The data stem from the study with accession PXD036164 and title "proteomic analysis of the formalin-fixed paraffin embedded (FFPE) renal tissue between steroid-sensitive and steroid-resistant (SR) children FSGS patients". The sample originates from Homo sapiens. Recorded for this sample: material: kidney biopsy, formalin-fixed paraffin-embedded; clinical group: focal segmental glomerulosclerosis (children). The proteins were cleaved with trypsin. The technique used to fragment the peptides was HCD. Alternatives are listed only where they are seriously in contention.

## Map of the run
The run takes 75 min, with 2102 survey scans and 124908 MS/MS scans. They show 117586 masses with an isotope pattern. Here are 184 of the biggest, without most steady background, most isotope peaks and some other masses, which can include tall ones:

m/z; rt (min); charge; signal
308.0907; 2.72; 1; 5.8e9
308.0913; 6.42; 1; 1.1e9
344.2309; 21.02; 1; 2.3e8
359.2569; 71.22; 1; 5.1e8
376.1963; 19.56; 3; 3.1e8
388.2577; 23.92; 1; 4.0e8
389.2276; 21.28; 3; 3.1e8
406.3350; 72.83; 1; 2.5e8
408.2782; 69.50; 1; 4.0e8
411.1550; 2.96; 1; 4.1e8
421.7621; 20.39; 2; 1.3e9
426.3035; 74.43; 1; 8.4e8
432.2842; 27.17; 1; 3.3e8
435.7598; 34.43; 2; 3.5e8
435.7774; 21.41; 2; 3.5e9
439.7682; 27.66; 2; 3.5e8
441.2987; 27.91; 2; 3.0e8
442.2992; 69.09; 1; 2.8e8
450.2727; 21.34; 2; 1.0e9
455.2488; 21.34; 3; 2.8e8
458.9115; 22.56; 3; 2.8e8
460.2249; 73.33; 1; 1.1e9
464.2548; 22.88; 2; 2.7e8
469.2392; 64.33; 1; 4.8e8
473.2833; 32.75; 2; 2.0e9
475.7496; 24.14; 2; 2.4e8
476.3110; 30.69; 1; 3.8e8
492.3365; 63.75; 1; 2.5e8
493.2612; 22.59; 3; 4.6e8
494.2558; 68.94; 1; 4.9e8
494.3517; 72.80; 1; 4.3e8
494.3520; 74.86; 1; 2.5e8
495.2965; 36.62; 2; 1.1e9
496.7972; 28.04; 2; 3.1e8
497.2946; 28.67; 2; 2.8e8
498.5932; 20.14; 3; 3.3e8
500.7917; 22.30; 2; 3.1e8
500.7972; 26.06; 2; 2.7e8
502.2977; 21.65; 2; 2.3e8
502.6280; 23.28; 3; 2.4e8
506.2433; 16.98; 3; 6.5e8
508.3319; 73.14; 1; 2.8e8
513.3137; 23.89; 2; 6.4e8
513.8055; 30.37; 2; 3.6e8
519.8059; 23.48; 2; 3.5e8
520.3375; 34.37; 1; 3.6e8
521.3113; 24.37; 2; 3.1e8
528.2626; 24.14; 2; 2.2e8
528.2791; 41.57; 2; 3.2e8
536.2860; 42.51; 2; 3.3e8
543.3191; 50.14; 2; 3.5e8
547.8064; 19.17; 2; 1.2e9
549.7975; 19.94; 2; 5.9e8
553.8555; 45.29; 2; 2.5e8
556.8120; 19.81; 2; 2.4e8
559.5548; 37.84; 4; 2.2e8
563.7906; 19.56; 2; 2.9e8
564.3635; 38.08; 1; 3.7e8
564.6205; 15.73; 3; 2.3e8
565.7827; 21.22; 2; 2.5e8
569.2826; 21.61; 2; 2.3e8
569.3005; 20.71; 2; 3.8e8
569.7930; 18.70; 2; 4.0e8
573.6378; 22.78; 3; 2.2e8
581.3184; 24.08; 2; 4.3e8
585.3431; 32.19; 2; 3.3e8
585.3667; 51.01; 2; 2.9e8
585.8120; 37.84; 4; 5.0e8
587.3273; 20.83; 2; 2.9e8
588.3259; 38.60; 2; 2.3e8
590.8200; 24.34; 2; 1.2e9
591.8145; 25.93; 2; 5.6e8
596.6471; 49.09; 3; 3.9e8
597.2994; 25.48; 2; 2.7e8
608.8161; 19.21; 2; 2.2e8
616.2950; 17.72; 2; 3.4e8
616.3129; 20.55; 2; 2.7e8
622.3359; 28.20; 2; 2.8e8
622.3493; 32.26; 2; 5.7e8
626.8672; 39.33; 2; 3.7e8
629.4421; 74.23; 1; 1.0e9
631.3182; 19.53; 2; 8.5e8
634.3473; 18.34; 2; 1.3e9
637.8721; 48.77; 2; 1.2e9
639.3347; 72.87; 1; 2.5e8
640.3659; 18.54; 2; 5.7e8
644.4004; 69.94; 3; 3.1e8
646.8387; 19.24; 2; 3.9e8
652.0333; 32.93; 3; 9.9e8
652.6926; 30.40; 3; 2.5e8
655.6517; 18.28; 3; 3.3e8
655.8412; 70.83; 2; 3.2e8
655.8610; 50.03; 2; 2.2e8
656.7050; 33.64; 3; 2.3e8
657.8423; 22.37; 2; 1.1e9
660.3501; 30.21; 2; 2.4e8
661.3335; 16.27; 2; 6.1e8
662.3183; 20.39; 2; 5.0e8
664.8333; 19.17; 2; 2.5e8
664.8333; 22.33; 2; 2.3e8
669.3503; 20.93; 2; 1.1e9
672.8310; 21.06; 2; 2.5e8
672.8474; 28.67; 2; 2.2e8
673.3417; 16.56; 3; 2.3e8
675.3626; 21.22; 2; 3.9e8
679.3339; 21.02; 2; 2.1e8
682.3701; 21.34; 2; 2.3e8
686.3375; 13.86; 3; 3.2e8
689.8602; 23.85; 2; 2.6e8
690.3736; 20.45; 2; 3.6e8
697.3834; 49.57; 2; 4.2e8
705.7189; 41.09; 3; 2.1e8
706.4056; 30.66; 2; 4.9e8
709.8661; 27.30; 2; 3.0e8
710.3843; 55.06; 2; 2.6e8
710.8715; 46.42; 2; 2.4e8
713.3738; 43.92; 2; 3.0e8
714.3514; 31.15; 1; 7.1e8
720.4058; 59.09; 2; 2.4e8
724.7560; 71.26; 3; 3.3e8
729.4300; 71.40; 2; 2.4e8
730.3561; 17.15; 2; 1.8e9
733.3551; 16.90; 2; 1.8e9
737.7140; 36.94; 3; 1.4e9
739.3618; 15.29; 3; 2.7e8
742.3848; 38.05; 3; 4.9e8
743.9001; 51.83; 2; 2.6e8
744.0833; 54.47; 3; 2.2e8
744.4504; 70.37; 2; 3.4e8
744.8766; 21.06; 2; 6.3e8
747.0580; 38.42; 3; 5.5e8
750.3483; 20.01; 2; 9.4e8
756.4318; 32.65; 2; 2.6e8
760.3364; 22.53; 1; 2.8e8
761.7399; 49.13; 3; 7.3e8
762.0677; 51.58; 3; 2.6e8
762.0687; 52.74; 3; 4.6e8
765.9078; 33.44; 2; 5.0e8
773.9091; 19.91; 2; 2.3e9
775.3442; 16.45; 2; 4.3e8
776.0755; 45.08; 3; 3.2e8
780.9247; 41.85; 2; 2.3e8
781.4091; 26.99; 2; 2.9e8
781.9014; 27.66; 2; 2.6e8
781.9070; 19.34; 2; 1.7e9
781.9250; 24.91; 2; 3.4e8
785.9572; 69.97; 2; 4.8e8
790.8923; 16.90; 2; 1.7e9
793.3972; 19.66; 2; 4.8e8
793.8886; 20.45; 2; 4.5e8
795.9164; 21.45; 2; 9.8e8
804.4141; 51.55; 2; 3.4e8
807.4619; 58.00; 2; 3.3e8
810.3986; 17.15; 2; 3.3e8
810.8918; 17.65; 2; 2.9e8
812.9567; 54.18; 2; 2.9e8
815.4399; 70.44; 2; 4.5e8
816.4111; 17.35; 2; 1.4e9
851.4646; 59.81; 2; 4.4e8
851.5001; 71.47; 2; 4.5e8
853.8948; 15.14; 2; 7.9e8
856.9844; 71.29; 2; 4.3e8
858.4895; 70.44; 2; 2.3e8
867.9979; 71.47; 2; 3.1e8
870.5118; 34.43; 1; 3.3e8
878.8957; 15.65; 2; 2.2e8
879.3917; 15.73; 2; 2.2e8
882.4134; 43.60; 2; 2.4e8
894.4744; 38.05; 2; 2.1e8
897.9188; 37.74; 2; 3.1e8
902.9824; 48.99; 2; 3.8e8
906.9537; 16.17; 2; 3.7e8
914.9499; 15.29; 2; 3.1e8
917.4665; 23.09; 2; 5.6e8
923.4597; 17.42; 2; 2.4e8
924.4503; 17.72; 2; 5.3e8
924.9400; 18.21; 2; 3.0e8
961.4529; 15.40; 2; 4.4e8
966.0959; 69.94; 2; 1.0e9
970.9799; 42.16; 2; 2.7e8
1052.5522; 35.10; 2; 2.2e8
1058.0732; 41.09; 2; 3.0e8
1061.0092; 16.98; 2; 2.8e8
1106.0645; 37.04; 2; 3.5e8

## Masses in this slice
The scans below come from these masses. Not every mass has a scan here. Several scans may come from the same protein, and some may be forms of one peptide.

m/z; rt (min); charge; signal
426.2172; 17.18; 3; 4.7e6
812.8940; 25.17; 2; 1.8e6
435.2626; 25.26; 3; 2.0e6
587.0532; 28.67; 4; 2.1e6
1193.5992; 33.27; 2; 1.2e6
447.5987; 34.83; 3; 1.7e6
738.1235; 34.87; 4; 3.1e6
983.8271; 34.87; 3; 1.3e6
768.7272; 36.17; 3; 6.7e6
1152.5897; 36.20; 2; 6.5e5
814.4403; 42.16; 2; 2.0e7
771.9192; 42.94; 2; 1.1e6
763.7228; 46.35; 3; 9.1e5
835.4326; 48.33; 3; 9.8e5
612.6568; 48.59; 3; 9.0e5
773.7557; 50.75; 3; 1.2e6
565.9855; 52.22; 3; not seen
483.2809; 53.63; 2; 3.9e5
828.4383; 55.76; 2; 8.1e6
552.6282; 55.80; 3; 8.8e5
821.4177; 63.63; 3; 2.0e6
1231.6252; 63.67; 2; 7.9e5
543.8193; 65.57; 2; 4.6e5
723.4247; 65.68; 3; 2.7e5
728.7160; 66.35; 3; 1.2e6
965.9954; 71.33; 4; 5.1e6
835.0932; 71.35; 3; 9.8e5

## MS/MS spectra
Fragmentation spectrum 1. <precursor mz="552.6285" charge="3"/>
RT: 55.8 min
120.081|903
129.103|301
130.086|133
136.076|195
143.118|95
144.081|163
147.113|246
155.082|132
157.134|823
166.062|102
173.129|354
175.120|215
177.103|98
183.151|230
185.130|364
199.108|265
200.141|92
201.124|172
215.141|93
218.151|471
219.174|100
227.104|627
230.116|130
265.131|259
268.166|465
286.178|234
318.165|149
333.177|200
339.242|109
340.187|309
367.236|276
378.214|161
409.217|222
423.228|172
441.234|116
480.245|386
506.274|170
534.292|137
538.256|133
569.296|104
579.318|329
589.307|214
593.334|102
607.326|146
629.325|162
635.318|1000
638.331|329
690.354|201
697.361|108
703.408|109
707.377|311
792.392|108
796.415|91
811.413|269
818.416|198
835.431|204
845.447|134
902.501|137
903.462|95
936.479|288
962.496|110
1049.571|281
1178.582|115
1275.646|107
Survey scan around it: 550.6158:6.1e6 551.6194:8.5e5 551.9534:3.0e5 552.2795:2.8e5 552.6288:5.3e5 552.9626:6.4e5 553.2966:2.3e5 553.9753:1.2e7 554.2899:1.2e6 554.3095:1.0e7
Candidates:
1) [Formyl]-HVLQTFGPIPEFSR - strong, 85%
Fragment assignments:
120.081,F immonium
166.062,b1
175.120,y1
265.131,b2
268.166,internal-GPI
318.165,y5^2
340.187,internal-IPE
378.214,b3
409.217,y3
423.228,y7^2
506.274,b4
538.256,y4
589.307,b5-18
607.326,b5
635.318,y5
811.413,b7
845.447,y7

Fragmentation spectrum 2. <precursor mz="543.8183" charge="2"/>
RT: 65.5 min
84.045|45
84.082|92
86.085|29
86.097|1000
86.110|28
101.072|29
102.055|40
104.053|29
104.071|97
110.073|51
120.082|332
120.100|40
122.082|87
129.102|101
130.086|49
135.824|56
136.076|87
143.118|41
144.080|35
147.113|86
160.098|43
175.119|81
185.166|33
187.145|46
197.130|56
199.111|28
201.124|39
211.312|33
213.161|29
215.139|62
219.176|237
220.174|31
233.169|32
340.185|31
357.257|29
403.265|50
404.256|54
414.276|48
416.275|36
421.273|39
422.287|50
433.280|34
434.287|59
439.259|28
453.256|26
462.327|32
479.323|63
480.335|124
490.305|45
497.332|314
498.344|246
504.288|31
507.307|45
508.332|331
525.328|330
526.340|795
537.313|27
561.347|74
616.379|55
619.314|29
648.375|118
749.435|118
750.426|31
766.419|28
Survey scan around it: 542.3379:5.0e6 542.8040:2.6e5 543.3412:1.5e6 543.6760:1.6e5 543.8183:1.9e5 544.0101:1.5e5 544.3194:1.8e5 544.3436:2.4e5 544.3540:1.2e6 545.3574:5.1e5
Candidates: unidentified

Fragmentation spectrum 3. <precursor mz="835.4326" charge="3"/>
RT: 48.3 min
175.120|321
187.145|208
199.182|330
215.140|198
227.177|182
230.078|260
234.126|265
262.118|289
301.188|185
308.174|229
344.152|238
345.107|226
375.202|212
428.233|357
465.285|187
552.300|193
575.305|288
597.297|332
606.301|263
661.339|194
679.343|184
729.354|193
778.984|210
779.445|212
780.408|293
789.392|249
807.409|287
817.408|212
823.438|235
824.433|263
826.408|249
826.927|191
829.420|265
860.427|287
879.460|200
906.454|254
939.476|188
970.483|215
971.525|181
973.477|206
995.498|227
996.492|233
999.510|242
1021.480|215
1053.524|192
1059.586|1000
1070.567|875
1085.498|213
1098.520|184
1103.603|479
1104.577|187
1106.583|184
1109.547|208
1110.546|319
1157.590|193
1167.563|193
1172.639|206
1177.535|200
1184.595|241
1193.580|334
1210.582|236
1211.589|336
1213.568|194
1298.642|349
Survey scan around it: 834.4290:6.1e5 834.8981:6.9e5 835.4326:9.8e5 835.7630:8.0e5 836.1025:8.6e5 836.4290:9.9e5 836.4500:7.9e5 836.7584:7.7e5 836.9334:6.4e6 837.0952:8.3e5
Candidates:
1) STANK[Methyl]YQVFFFGTHETAFLGPK - very weak, 35%
Fragment assignments:
301.188,y3
308.174,y6-17^2
661.339,b6-18
679.343,b6
789.392,b7-18
807.409,b7
829.420,parent-18^3
906.454,b8
999.510,y9
1053.524,b9
1157.590,y11

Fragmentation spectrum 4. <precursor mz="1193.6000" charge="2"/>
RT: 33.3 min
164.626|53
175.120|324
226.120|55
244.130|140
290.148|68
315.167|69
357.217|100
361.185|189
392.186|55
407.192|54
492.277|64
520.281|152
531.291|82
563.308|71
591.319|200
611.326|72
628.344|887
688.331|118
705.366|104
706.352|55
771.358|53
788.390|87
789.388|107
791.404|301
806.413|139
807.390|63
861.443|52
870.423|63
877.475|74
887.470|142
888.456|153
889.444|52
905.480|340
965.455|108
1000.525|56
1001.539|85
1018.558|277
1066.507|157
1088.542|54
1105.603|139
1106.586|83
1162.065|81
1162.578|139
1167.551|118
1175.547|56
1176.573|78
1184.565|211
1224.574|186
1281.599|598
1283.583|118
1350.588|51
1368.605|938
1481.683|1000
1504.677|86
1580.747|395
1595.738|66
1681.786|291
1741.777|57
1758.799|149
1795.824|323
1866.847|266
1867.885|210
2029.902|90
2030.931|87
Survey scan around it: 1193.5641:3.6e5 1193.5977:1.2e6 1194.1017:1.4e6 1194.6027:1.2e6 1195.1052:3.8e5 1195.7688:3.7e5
Candidates:
1) KDLYANTVLSGGSTM[Carbamidomethyl]YPGIADR - moderate, 75%
Fragment assignments:
175.120,y1
226.120,b2-18
244.130,b2
290.148,y2
315.167,internal-NTV
357.217,b3
361.185,y3
392.186,internal-DLY
520.281,b4
531.291,y5
591.319,b5
611.326,y6-17
628.344,y6
688.331,b6-17
705.366,b6
788.390,b7-18
789.388,b7-17
791.404,y7
806.413,b7
887.470,b8-18
888.456,b8-17
889.444,y17-18^2
905.480,b8
1001.539,b9-17
1018.558,b9
1105.603,b10
1167.551,y10
1224.574,y11
1281.599,y12
1368.605,y13

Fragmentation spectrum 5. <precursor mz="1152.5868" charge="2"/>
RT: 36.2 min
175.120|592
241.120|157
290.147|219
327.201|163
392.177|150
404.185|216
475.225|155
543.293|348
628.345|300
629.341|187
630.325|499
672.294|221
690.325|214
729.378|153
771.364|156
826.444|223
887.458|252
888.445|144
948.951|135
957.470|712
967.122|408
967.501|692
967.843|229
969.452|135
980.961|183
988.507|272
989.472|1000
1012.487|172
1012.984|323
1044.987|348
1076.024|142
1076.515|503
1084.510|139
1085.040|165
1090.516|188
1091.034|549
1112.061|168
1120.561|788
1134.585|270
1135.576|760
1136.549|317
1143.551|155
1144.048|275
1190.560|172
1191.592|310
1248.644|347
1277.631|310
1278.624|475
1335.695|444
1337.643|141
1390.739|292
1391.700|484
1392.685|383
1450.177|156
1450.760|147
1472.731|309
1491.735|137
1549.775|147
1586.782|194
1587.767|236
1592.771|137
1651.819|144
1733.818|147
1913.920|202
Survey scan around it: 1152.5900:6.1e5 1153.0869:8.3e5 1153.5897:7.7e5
Candidates:
1) VVQPM[Oxidation]FNHSIFTSAVSPAAER - very strong, 99%
Fragment assignments:
175.120,y1
327.201,b3
543.293,y5
630.325,y6
729.378,y7
887.458,y9
957.470,y18-64^2
969.452,b8
980.961,y18-17^2
988.507,y10
989.472,y18^2
1044.987,y19-17^2
1135.576,y11
1143.551,parent-18^2
1144.048,parent-17^2
1248.644,y12
1335.695,y13
1472.731,y14
1586.782,y15

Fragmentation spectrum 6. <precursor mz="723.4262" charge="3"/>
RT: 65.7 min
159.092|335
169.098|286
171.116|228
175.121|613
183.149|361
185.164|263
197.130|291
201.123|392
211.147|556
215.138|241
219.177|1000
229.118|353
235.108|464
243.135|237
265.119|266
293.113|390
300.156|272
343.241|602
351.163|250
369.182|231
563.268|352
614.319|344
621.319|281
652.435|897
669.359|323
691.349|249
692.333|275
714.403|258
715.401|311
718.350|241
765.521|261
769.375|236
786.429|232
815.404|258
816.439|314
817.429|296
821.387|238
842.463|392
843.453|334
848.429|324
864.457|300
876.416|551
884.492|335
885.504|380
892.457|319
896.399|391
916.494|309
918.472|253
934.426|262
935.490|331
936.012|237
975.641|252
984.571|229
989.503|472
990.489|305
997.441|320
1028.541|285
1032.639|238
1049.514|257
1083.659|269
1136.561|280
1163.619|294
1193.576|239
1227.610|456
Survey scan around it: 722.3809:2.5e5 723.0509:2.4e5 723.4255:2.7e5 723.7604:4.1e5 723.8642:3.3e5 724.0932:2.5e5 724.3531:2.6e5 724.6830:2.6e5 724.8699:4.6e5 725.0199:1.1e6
Candidates:
1) TK[Methyl]VM[Oxidation]QEEIFGPILPIVPVK - very weak, 20%
2) TKVM[Oxidation]QEE[Methyl]IFGPILPIVPVK - very weak, 5%
3) TKVM[Oxidation]QE[Methyl]EIFGPILPIVPVK - very weak, 5%
Too few site-determining ions to place the modification firmly.
Fragment assignments under the best match:
343.241,b3
652.435,y6
765.521,y7
876.416,b7
975.641,y9
989.503,b8
1136.561,b9
1193.576,b10

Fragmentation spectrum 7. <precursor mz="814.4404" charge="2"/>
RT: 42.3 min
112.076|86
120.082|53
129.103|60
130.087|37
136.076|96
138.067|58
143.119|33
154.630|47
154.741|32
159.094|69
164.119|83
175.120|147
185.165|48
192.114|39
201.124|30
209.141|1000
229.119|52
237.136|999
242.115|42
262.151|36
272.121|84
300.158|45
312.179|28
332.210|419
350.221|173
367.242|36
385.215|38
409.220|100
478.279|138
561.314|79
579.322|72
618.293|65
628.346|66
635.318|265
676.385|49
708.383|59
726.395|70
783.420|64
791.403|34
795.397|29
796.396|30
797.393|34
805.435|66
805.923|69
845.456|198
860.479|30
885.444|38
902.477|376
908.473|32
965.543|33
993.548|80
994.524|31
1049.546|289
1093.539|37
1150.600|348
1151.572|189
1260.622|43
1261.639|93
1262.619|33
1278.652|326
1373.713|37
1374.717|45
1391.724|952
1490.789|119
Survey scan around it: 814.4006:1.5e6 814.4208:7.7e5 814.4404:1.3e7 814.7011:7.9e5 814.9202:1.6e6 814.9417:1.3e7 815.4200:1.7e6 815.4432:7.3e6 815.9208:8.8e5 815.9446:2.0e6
Compared with scan 1, this peptide measures about 28.00 Da lighter. Recurring here: scan 1's y1, y3, y5 and y7. Moved by the same mass: that scan's b2 to 237.136, b3 to 350.221, b4 to 478.279, b5 to 579.322, b7 to 783.420.
Candidates:
1) HVLQTFGPIPEFSR - very strong, 99%
Fragment assignments:
120.082,F immonium
175.120,y1
209.141,a2
237.136,b2
262.151,y2
332.210,b3-18
350.221,b3
409.220,y3
478.279,b4
561.314,b5-18
579.322,b5
618.293,y5-17
635.318,y5
708.383,b6-18
726.395,b6
783.420,b7
805.435,parent-18^2
805.923,parent-17^2
845.456,y7
885.444,y8-17
902.477,y8
993.548,b9
1049.546,y9
1150.600,y10
1261.639,y11-17
1278.652,y11
1373.713,y12-18
1374.717,y12-17
1391.724,y12
1490.789,y13

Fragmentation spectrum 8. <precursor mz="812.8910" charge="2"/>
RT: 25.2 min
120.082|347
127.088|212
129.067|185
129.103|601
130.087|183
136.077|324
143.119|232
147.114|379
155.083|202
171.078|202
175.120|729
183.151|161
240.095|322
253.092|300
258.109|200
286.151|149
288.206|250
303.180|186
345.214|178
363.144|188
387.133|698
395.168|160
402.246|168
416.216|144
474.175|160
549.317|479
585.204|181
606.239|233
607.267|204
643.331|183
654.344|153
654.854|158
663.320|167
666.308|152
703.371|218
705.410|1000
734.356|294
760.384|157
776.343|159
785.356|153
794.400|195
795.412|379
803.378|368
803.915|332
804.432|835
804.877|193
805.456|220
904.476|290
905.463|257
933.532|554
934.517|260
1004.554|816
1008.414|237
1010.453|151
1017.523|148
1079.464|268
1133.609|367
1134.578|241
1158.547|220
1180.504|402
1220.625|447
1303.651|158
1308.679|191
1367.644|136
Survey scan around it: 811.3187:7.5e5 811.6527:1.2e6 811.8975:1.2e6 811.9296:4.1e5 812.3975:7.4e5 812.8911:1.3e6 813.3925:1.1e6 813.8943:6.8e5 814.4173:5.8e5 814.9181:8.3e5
Candidates:
1) EQM[Oxidation]SEAEVGVFVQR - very strong, 99%
Fragment assignments:
120.082,F immonium
175.120,y1
240.095,b2-18
258.109,b2
286.151,y2-17
303.180,y2
387.133,b3-18
402.246,y3
549.317,y4
705.410,y6
933.532,y8
1004.554,y9
1133.609,y10
1220.625,y11
1367.644,y12

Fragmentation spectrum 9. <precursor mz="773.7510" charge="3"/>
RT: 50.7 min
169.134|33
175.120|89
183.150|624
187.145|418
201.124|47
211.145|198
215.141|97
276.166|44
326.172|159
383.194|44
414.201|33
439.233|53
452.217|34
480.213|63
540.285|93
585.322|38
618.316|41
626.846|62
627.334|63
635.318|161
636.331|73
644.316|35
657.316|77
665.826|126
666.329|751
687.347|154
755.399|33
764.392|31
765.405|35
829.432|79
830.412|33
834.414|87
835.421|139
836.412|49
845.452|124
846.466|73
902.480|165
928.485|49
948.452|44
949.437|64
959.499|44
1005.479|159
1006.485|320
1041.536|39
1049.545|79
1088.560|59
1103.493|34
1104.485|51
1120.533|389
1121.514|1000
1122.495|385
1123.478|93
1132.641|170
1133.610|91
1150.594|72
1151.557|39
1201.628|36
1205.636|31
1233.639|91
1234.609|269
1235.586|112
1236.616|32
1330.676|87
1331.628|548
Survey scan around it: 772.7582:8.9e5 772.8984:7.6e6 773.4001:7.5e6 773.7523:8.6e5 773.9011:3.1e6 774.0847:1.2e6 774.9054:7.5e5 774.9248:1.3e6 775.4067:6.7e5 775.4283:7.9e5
Candidates:
1) YSEGIK[Methyl]HVLQTFGPIPEFSR - very weak, 30%
2) YSE[Methyl]GIKHVLQTFGPIPEFSR - very weak, 10%
Too few site-determining ions to place the modification firmly.
Fragment assignments under the best match:
175.120,y1
585.322,b10^2
626.846,b11-18^2
627.334,b11-17^2
635.318,y5
845.452,y7
902.480,y8
928.485,b8
1049.545,y9
1150.594,y10

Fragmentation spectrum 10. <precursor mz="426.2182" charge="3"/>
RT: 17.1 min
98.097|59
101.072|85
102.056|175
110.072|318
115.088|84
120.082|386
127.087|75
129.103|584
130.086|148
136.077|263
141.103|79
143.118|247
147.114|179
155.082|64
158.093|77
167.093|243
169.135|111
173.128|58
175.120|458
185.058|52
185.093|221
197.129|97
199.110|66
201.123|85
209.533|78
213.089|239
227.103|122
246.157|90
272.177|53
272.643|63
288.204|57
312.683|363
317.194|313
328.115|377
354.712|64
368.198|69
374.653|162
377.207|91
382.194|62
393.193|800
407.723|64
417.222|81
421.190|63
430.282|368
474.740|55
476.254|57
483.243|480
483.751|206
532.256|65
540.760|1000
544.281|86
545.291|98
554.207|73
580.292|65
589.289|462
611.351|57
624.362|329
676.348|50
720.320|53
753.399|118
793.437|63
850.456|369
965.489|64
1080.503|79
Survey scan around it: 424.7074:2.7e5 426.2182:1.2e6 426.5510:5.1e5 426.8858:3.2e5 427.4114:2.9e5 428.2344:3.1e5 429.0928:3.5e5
Candidates:
1) VPDDPEH[Carbamidomethyl]LAAR - strong, 90%
Fragment assignments:
102.056,E immonium
110.072,H immonium
158.093,y1-17
169.135,a2
175.120,y1
185.093,internal-PD-28
197.129,b2
199.110,internal-PE-28
213.089,internal-PD
227.103,internal-PE
246.157,y2
312.683,y5^2
317.194,y3
328.115,internal-PDD
368.198,y6-18^2
377.207,y6^2
393.193,y10^3
417.222,y7-17^2
430.282,y4
483.243,y8^2
540.760,y9^2
589.289,y10^2
624.362,y5
676.348,internal-PEH[Carbamidomethyl]LAA
753.399,y6
850.456,y7
965.489,y8
1080.503,y9

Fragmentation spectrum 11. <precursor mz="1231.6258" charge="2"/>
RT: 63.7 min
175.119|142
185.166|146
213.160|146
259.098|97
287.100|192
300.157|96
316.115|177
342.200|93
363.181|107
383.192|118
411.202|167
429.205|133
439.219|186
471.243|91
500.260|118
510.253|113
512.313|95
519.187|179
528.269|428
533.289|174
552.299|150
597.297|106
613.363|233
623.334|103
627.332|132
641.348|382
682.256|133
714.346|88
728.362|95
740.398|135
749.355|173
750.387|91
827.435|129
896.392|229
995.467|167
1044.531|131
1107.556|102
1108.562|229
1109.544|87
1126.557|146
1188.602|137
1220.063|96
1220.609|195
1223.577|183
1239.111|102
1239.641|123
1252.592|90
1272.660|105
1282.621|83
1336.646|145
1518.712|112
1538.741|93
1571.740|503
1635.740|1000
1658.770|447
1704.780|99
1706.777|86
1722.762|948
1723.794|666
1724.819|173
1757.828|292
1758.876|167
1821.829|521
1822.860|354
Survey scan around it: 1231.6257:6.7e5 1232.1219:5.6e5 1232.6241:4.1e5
Candidates:
1) LVEEGIVSPSDLDLVM[Oxidation]SEGLGMR - very strong, 99%
Fragment assignments:
175.119,y1
185.166,a2
213.160,b2
316.115,internal-EEG
342.200,b3
363.181,y3
471.243,b4
510.253,b5-18
528.269,b5
533.289,y5
623.334,b6-18
641.348,b6
749.355,y7
827.435,b8
896.392,y8
995.467,y9
1108.562,y10
1126.557,b11
1223.577,y11
1239.641,b12
1272.660,y12-64
1336.646,y12
1538.741,y14
1635.740,y15
1704.780,y16-18

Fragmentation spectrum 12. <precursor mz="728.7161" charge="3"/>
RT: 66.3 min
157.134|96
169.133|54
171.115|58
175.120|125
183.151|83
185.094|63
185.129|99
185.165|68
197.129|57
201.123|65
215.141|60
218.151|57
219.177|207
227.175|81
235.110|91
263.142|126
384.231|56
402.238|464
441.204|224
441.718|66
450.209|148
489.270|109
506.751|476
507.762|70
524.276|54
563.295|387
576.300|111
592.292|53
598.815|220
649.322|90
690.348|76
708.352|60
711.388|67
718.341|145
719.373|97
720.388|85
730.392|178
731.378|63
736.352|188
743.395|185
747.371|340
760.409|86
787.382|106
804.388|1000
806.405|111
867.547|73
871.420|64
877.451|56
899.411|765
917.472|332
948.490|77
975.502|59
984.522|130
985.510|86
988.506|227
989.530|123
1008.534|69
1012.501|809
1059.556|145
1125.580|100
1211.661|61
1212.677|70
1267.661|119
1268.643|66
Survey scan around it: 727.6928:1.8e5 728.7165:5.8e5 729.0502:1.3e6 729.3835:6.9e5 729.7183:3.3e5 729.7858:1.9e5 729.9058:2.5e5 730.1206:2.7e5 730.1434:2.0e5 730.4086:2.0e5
Candidates:
1) [Formyl]-MRYVASYLLAALGGNSSPSAK - moderate, 70%
Fragment assignments:
157.134,internal-LA-28
171.115,internal-VA
185.094,internal-SP
185.129,internal-LA
201.123,y2-17
218.151,y2
227.175,internal-LL
263.142,internal-YV
384.231,y4-18
402.238,y4
441.204,b7-18^2
450.209,b7^2
489.270,y5
506.751,b8^2
563.295,b9^2
576.300,y6
598.815,b10^2
649.322,b5
690.348,y7
708.352,a6
718.341,b6-18
719.373,b13^2
736.352,b6
747.371,y8
804.388,y9
871.420,a7
899.411,b7
917.472,y10
988.506,y11
1012.501,b8
1059.556,y12
1125.580,b9
1267.661,b11

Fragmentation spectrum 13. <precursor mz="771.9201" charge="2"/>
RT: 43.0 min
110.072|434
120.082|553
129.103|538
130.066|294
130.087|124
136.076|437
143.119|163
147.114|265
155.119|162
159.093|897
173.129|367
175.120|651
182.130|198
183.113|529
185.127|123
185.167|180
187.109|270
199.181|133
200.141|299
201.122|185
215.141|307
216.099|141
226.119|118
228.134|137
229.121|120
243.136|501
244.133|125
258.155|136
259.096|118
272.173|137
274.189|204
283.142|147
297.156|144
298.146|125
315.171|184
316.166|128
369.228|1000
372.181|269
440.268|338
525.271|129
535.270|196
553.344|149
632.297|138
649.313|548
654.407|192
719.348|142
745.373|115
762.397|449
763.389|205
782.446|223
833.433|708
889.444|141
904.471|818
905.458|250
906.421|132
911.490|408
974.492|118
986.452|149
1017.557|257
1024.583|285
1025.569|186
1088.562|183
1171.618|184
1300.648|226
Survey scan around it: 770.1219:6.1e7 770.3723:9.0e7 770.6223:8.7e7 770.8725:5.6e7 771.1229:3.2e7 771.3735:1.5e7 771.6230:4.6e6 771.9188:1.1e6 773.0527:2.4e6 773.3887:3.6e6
Candidates:
1) IEEFLEQTLAPPR - very strong, 99%
Fragment assignments:
120.082,F immonium
175.120,y1
215.141,a2
243.136,b2
272.173,y2
369.228,y3
372.181,b3
440.268,y4
553.344,y5
654.407,y6
763.389,parent-17^2
782.446,y7
889.444,b7
911.490,y8
1024.583,y9

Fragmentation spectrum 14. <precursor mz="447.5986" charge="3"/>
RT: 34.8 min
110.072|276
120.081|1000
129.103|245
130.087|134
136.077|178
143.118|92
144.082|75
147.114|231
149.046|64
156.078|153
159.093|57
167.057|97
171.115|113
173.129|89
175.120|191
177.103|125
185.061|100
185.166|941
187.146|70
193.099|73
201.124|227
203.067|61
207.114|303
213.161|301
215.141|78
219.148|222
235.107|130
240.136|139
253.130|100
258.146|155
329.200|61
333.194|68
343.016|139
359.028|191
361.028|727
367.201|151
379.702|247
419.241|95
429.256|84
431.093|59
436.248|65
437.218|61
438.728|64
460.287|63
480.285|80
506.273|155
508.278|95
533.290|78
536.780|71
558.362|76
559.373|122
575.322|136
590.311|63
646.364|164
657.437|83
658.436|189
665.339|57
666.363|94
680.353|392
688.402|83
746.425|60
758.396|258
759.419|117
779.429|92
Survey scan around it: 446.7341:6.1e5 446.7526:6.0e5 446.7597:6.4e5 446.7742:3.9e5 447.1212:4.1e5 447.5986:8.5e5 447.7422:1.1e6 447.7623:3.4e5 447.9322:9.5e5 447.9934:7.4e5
Candidates:
1) LVIGSLPAHLSPH - very strong, 99%
Fragment assignments:
110.072,H immonium
156.078,y1
185.166,a2
213.161,b2
240.136,internal-IGS-18
253.130,y2
258.146,internal-IGS
379.702,y7^2
419.241,internal-LPAH
436.248,y8^2
506.273,internal-PAHLS
508.278,y10^2
590.311,y5
758.396,y7

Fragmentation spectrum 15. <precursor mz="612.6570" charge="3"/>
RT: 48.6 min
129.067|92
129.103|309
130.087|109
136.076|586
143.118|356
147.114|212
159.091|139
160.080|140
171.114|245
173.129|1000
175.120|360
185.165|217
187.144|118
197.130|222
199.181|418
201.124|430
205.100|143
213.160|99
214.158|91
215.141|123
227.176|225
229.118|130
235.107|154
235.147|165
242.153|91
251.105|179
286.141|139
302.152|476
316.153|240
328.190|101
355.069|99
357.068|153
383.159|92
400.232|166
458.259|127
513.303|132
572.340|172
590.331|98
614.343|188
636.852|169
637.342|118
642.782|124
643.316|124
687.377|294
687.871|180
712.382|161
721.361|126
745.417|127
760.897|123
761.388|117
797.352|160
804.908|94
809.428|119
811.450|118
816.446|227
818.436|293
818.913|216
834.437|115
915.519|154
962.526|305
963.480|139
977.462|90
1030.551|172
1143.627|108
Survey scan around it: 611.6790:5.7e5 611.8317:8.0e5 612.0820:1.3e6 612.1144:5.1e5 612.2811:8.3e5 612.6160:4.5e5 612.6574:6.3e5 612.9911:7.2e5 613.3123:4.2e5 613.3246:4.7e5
Candidates:
1) SLDFTELDVAAEK[Methyl]IDR - weak, 55%
2) SLDFTELDVAAE[Methyl]KIDR - very weak, 20%
3) SLDFTELDVAAEKID[Methyl]R - very weak, 15%
Too few site-determining ions to place the modification firmly.
Fragment assignments under the best match:
173.129,a2
175.120,y1
201.124,b2
286.141,internal-DVA
316.153,b3
458.259,y8^2
636.852,y11^2
687.377,y12^2
745.417,y6
760.897,y13^2
816.446,y7
915.519,y8
1030.551,y9
1143.627,y10

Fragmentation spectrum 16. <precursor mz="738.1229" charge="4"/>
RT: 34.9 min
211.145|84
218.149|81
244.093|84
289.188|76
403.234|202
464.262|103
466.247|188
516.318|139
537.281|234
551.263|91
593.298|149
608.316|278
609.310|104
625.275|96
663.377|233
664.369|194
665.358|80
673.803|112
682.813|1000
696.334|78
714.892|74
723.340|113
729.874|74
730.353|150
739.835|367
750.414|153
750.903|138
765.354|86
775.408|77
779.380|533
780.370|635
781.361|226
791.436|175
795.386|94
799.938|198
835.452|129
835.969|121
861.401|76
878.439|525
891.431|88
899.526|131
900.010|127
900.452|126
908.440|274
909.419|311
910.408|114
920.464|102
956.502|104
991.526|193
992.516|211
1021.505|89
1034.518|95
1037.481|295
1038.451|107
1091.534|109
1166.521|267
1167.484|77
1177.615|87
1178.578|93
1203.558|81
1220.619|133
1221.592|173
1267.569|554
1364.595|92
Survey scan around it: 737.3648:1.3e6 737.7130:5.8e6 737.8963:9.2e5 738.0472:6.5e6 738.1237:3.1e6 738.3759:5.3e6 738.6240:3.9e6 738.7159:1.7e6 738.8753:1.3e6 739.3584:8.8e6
Candidates:
1) LSGTEAHVLGLVNHAVAQNEEGDAAYQR - very strong, 99%
Fragment assignments:
244.093,internal-GDA
464.262,internal-LVNH
466.247,y3
537.281,y4
608.316,y5
696.334,b7
714.892,b14^2
723.340,y6
750.414,b15^2
780.370,y7
791.436,b16-17^2
795.386,b8
799.938,b16^2
835.452,b17^2
909.419,y8
956.502,b19^2
1021.505,y19^2
1038.451,y9
Further peaks fit a co-eluting peptide: LGEHNIDVLEGNEQFINAAK, 3+, precursor 737.71. Ions: y2 218.149, y3 289.188, y4 403.234, y5 516.318, b5 551.263, b8 878.439, b9 991.526

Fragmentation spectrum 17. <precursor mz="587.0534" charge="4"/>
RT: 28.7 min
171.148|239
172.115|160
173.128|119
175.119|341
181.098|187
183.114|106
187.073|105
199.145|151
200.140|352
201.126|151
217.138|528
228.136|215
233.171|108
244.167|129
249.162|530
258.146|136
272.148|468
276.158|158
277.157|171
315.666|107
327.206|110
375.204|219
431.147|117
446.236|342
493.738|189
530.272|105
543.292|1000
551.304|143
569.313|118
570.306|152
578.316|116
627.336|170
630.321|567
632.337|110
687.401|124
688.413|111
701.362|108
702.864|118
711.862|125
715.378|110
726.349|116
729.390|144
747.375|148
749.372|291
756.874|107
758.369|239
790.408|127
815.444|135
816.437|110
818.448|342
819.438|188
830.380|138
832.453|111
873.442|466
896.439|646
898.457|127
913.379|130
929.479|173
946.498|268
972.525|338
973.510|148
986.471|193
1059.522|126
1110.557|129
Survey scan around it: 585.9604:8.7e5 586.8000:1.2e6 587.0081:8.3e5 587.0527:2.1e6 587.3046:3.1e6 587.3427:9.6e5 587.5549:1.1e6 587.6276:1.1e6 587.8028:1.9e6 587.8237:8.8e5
Against scan 5, this peptide measures about 41.03 Da heavier. The peaks in common include scan 5's b3, y1, y5, y6 and y7.
Candidates:
1) VVQPMFNH[Carbamidomethyl]SIFTSAVSPAAER - weak, 60%
2) VVQPM[Carbamidomethyl]FNHSIFTSAVSPAAER - very weak, 10%
Too few site-determining ions to place the modification firmly.
Fragment assignments under the best match:
171.148,a2
175.119,y1
199.145,b2
258.146,internal-SAV
272.148,y5^2
315.666,y6^2
327.206,b3
375.204,y3
446.236,y4
543.292,y5
630.321,y6
729.390,y7
749.372,y20^3
756.874,y14-17^2

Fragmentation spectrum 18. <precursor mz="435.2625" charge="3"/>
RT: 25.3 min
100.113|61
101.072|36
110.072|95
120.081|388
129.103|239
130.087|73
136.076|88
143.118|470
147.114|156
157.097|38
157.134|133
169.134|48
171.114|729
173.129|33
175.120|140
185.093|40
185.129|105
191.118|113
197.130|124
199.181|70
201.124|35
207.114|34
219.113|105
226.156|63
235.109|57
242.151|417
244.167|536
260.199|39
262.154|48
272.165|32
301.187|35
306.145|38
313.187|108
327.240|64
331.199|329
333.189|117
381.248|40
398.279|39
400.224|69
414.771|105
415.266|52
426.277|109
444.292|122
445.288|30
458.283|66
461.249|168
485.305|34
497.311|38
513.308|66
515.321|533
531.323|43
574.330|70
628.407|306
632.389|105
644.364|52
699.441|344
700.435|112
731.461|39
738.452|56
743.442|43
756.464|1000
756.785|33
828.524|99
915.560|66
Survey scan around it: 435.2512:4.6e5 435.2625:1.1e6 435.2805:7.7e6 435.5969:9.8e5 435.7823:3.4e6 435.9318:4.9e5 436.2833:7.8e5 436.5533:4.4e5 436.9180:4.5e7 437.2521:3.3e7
Candidates:
1) AVAFSPVTELK[Methyl]K - moderate, 65%
2) AVAFSPVTE[Methyl]LKK - very weak, 20%
Too few site-determining ions to place the modification firmly.
Fragment assignments under the best match:
120.081,F immonium
129.103,y1-18
130.087,y1-17
143.118,a2
147.114,y1
171.114,b2
242.151,b3
306.145,internal-AFS
414.771,y7^2
458.283,y8^2
731.461,y6
828.524,y7
915.560,y8

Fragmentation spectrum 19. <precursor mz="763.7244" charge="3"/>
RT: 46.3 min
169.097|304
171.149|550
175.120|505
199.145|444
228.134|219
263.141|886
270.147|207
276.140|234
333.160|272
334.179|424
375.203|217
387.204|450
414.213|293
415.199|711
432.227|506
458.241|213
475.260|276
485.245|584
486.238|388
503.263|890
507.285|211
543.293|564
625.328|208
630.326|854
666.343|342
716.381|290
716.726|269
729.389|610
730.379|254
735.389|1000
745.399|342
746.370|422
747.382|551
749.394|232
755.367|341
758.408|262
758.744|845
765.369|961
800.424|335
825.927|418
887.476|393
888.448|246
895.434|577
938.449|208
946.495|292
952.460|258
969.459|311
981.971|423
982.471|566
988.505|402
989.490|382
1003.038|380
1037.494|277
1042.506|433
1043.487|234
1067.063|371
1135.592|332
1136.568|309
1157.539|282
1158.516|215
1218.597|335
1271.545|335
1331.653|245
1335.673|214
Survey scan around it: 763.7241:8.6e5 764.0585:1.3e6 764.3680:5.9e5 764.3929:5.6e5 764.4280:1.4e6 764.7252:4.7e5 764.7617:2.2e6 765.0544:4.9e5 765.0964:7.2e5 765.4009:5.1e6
Against scan 5, the neutral mass is about 15.01 Da lighter. Recurring here: that scan's y1, y5, y6, y7, y10, y11 and y13. Moved by the same mass, divided by the ion's charge: scan 5's y18^2 to 981.971.
Candidates:
1) VVQPMFN[Deamidated]HSIFTSAVSPAAER - moderate, 80%
Fragment assignments:
171.149,a2
175.120,y1
199.145,b2
263.141,y5-18^2
375.203,y3
486.238,y10-17^2
543.293,y5
630.326,y6
729.389,y7
800.424,y8
981.971,y18^2
982.471,y18^2 M+1
988.505,y10
1037.494,y19-17^2
1135.592,y11
1136.568,b10-18
1335.673,y13

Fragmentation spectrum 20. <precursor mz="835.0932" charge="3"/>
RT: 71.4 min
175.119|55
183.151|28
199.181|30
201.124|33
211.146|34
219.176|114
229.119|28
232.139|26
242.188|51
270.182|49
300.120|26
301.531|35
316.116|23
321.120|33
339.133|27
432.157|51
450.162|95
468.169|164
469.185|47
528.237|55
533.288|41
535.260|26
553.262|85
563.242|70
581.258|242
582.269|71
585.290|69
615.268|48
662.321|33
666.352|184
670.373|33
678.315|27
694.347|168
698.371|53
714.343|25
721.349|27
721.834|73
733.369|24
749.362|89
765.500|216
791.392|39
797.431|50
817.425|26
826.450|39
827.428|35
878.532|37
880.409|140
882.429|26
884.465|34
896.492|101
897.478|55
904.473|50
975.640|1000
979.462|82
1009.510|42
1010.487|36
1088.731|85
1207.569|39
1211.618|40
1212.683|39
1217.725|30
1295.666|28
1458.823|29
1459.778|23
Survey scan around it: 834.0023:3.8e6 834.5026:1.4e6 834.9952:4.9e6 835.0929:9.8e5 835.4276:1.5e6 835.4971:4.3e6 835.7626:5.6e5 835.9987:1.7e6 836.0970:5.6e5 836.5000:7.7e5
Against scan 11, the neutral mass is about 41.02 Da heavier. Recurring here: that scan's y1, y5 and y7.
Candidates:
1) [Carbamidomethyl]-LVEEGIVSPSDLDLVMSEGLGMR - moderate, 75%
Fragment assignments:
175.119,y1
242.188,a2
270.182,b2
533.288,y5
585.290,b5
662.321,y6
670.373,a6
698.371,b6
749.362,y7
797.431,b7
880.409,y8
884.465,b8
979.462,y9
1207.569,y11

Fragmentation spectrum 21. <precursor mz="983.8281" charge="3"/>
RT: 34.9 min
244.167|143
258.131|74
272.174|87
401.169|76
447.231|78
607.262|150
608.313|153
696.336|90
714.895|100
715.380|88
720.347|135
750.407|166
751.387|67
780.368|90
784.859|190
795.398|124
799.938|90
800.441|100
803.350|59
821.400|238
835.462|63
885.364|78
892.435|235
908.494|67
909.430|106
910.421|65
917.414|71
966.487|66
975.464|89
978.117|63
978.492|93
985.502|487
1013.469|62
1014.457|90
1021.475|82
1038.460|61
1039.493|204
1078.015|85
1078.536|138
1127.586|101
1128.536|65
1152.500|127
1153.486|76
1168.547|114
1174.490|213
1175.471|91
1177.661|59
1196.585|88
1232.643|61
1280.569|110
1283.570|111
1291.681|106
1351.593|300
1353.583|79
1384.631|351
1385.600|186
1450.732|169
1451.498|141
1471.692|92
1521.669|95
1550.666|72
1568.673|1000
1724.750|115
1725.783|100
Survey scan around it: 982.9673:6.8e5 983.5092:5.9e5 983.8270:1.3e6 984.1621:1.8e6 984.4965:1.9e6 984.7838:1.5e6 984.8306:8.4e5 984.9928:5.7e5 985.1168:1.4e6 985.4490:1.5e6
Same neutral mass as scan 16, in a different charge state and at about the same time. Recurring here: scan 16's b8, b14^2, b15^2, b16^2, b17^2, y5, y7 and y9.
Candidates:
1) LSGTEAHVLGLVNHAVAQNEEGDAAYQR - strong, 90%
Fragment assignments:
608.313,y5
696.336,b7
714.895,b14^2
750.407,b15^2
780.368,y7
795.398,b8
799.938,b16^2
800.441,b16^2 M+1
835.462,b17^2
908.494,b9
1021.475,y19^2
1038.460,y9
1078.015,y20^2
1127.586,y21^2
1152.500,y10
1177.661,b12
1280.569,y11
1291.681,b13
1351.593,y12
1521.669,y14

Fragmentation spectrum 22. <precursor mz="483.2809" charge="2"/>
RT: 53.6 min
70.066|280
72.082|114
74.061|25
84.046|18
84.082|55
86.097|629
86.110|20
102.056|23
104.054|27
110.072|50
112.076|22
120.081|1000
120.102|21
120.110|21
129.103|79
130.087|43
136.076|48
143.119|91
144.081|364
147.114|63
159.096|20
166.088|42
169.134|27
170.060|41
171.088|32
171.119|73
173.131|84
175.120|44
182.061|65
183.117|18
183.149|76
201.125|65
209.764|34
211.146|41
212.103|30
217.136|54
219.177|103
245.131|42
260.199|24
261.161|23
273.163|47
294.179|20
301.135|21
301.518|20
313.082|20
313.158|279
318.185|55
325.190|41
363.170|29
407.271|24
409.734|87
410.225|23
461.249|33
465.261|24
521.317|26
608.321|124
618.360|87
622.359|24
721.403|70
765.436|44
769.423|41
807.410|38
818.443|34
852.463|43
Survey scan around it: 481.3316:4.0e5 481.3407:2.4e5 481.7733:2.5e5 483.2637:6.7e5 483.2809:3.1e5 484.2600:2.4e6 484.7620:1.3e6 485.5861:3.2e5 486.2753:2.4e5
Candidates:
1) LSFPNLFK - very strong, 99%
Fragment assignments:
70.066,P immonium
84.082,K-17 immonium
86.097,L/I immonium
120.081,F immonium
129.103,y1-18
130.087,y1-17
147.114,y1
173.131,a2
183.117,b2-18
201.125,b2
212.103,internal-PN
217.136,internal-FP-28
245.131,internal-FP
261.161,y4^2
294.179,y2
325.190,internal-PNL
407.271,y3
521.317,y4
618.360,y5
765.436,y6
852.463,y7

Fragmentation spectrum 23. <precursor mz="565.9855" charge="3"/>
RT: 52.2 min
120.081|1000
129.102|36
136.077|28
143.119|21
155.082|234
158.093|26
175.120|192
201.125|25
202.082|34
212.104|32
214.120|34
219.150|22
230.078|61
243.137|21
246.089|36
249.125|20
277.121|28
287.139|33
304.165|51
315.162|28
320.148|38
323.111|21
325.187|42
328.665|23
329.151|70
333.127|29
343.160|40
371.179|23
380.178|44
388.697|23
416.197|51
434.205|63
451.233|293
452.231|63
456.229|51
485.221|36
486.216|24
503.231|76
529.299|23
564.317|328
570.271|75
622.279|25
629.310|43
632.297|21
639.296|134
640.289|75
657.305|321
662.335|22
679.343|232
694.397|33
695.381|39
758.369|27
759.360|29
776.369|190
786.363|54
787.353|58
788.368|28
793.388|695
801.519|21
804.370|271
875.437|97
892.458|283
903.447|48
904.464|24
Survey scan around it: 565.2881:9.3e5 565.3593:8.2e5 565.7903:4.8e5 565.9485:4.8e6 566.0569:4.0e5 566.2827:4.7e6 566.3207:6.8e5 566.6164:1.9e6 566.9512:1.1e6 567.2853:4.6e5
Candidates: no peptide assigned

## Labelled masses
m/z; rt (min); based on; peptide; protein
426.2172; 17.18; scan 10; VPDDPEH[Carbamidomethyl]LAAR; CRYL1
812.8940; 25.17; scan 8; EQM[Oxidation]SEAEVGVFVQR; ECHDC2
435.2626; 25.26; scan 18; AVAFSPVTELK[Methyl]K (site uncertain); PFKL
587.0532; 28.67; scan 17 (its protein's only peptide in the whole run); VVQPMFNH[Carbamidomethyl]SIFTSAVSPAAER (uncertain); SLC4A4 (or a close relative), if the peptide is right (rests on one peptide)
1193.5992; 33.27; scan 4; KDLYANTVLSGGSTM[Carbamidomethyl]YPGIADR (uncertain); ACTBL2, if the peptide is right
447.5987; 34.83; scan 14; LVIGSLPAHLSPH; ZNRF2
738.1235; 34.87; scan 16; LSGTEAHVLGLVNHAVAQNEEGDAAYQR; ECHDC2
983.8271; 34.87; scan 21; LSGTEAHVLGLVNHAVAQNEEGDAAYQR; ECHDC2
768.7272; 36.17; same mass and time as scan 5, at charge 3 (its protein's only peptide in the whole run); VVQPM[Oxidation]FNHSIFTSAVSPAAER; SLC4A4 (or a close relative) (rests on one peptide)
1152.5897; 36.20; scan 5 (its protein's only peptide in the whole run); VVQPM[Oxidation]FNHSIFTSAVSPAAER; SLC4A4 (or a close relative) (rests on one peptide)
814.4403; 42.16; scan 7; HVLQTFGPIPEFSR; CRYL1
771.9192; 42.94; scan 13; IEEFLEQTLAPPR; CLIC2
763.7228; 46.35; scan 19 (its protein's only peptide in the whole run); VVQPMFN[Deamidated]HSIFTSAVSPAAER (uncertain); SLC4A4 (or a close relative), if the peptide is right (rests on one peptide)
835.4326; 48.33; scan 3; STANK[Methyl]YQVFFFGTHETAFLGPK (only a guess); HDGF, if the peptide is right
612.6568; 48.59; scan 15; SLDFTELDVAAEK[Methyl]IDR (site uncertain); AGT
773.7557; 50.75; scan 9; YSEGIK[Methyl]HVLQTFGPIPEFSR (only a guess); CRYL1, if the peptide is right
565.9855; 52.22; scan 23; unassigned; -
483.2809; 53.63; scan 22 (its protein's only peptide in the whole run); LSFPNLFK; AP5Z1 (rests on one peptide)
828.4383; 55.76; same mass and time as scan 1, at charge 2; [Formyl]-HVLQTFGPIPEFSR; CRYL1
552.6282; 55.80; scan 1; [Formyl]-HVLQTFGPIPEFSR; CRYL1
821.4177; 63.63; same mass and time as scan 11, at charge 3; LVEEGIVSPSDLDLVM[Oxidation]SEGLGMR; CRYL1
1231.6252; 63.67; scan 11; LVEEGIVSPSDLDLVM[Oxidation]SEGLGMR; CRYL1
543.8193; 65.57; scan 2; unassigned; -
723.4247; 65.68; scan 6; TK[Methyl]VM[Oxidation]QEEIFGPILPIVPVK (only a guess); ALDH3A2, if the peptide is right
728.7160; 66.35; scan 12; [Formyl]-MRYVASYLLAALGGNSSPSAK (uncertain); RPLP2, if the peptide is right
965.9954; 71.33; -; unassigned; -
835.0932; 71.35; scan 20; [Carbamidomethyl]-LVEEGIVSPSDLDLVMSEGLGMR (uncertain); CRYL1, if the peptide is right

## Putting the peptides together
- Scans 1, 7, 10 and 11: 3 peptides of Lambda-crystallin homolog (CRYL1, Q9Y2S2). These scans cover residues 209-231, 261-274 and 288-298 of its 319 residues. Scans 9 and 20 may belong here too.
- Scans 8, 16 and 21: 2 peptides of Enoyl-CoA hydratase domain-containing protein 2, mitochondrial (ECHDC2, Q86YB7). These scans cover residues 100-113 and 196-223 of its 292 residues.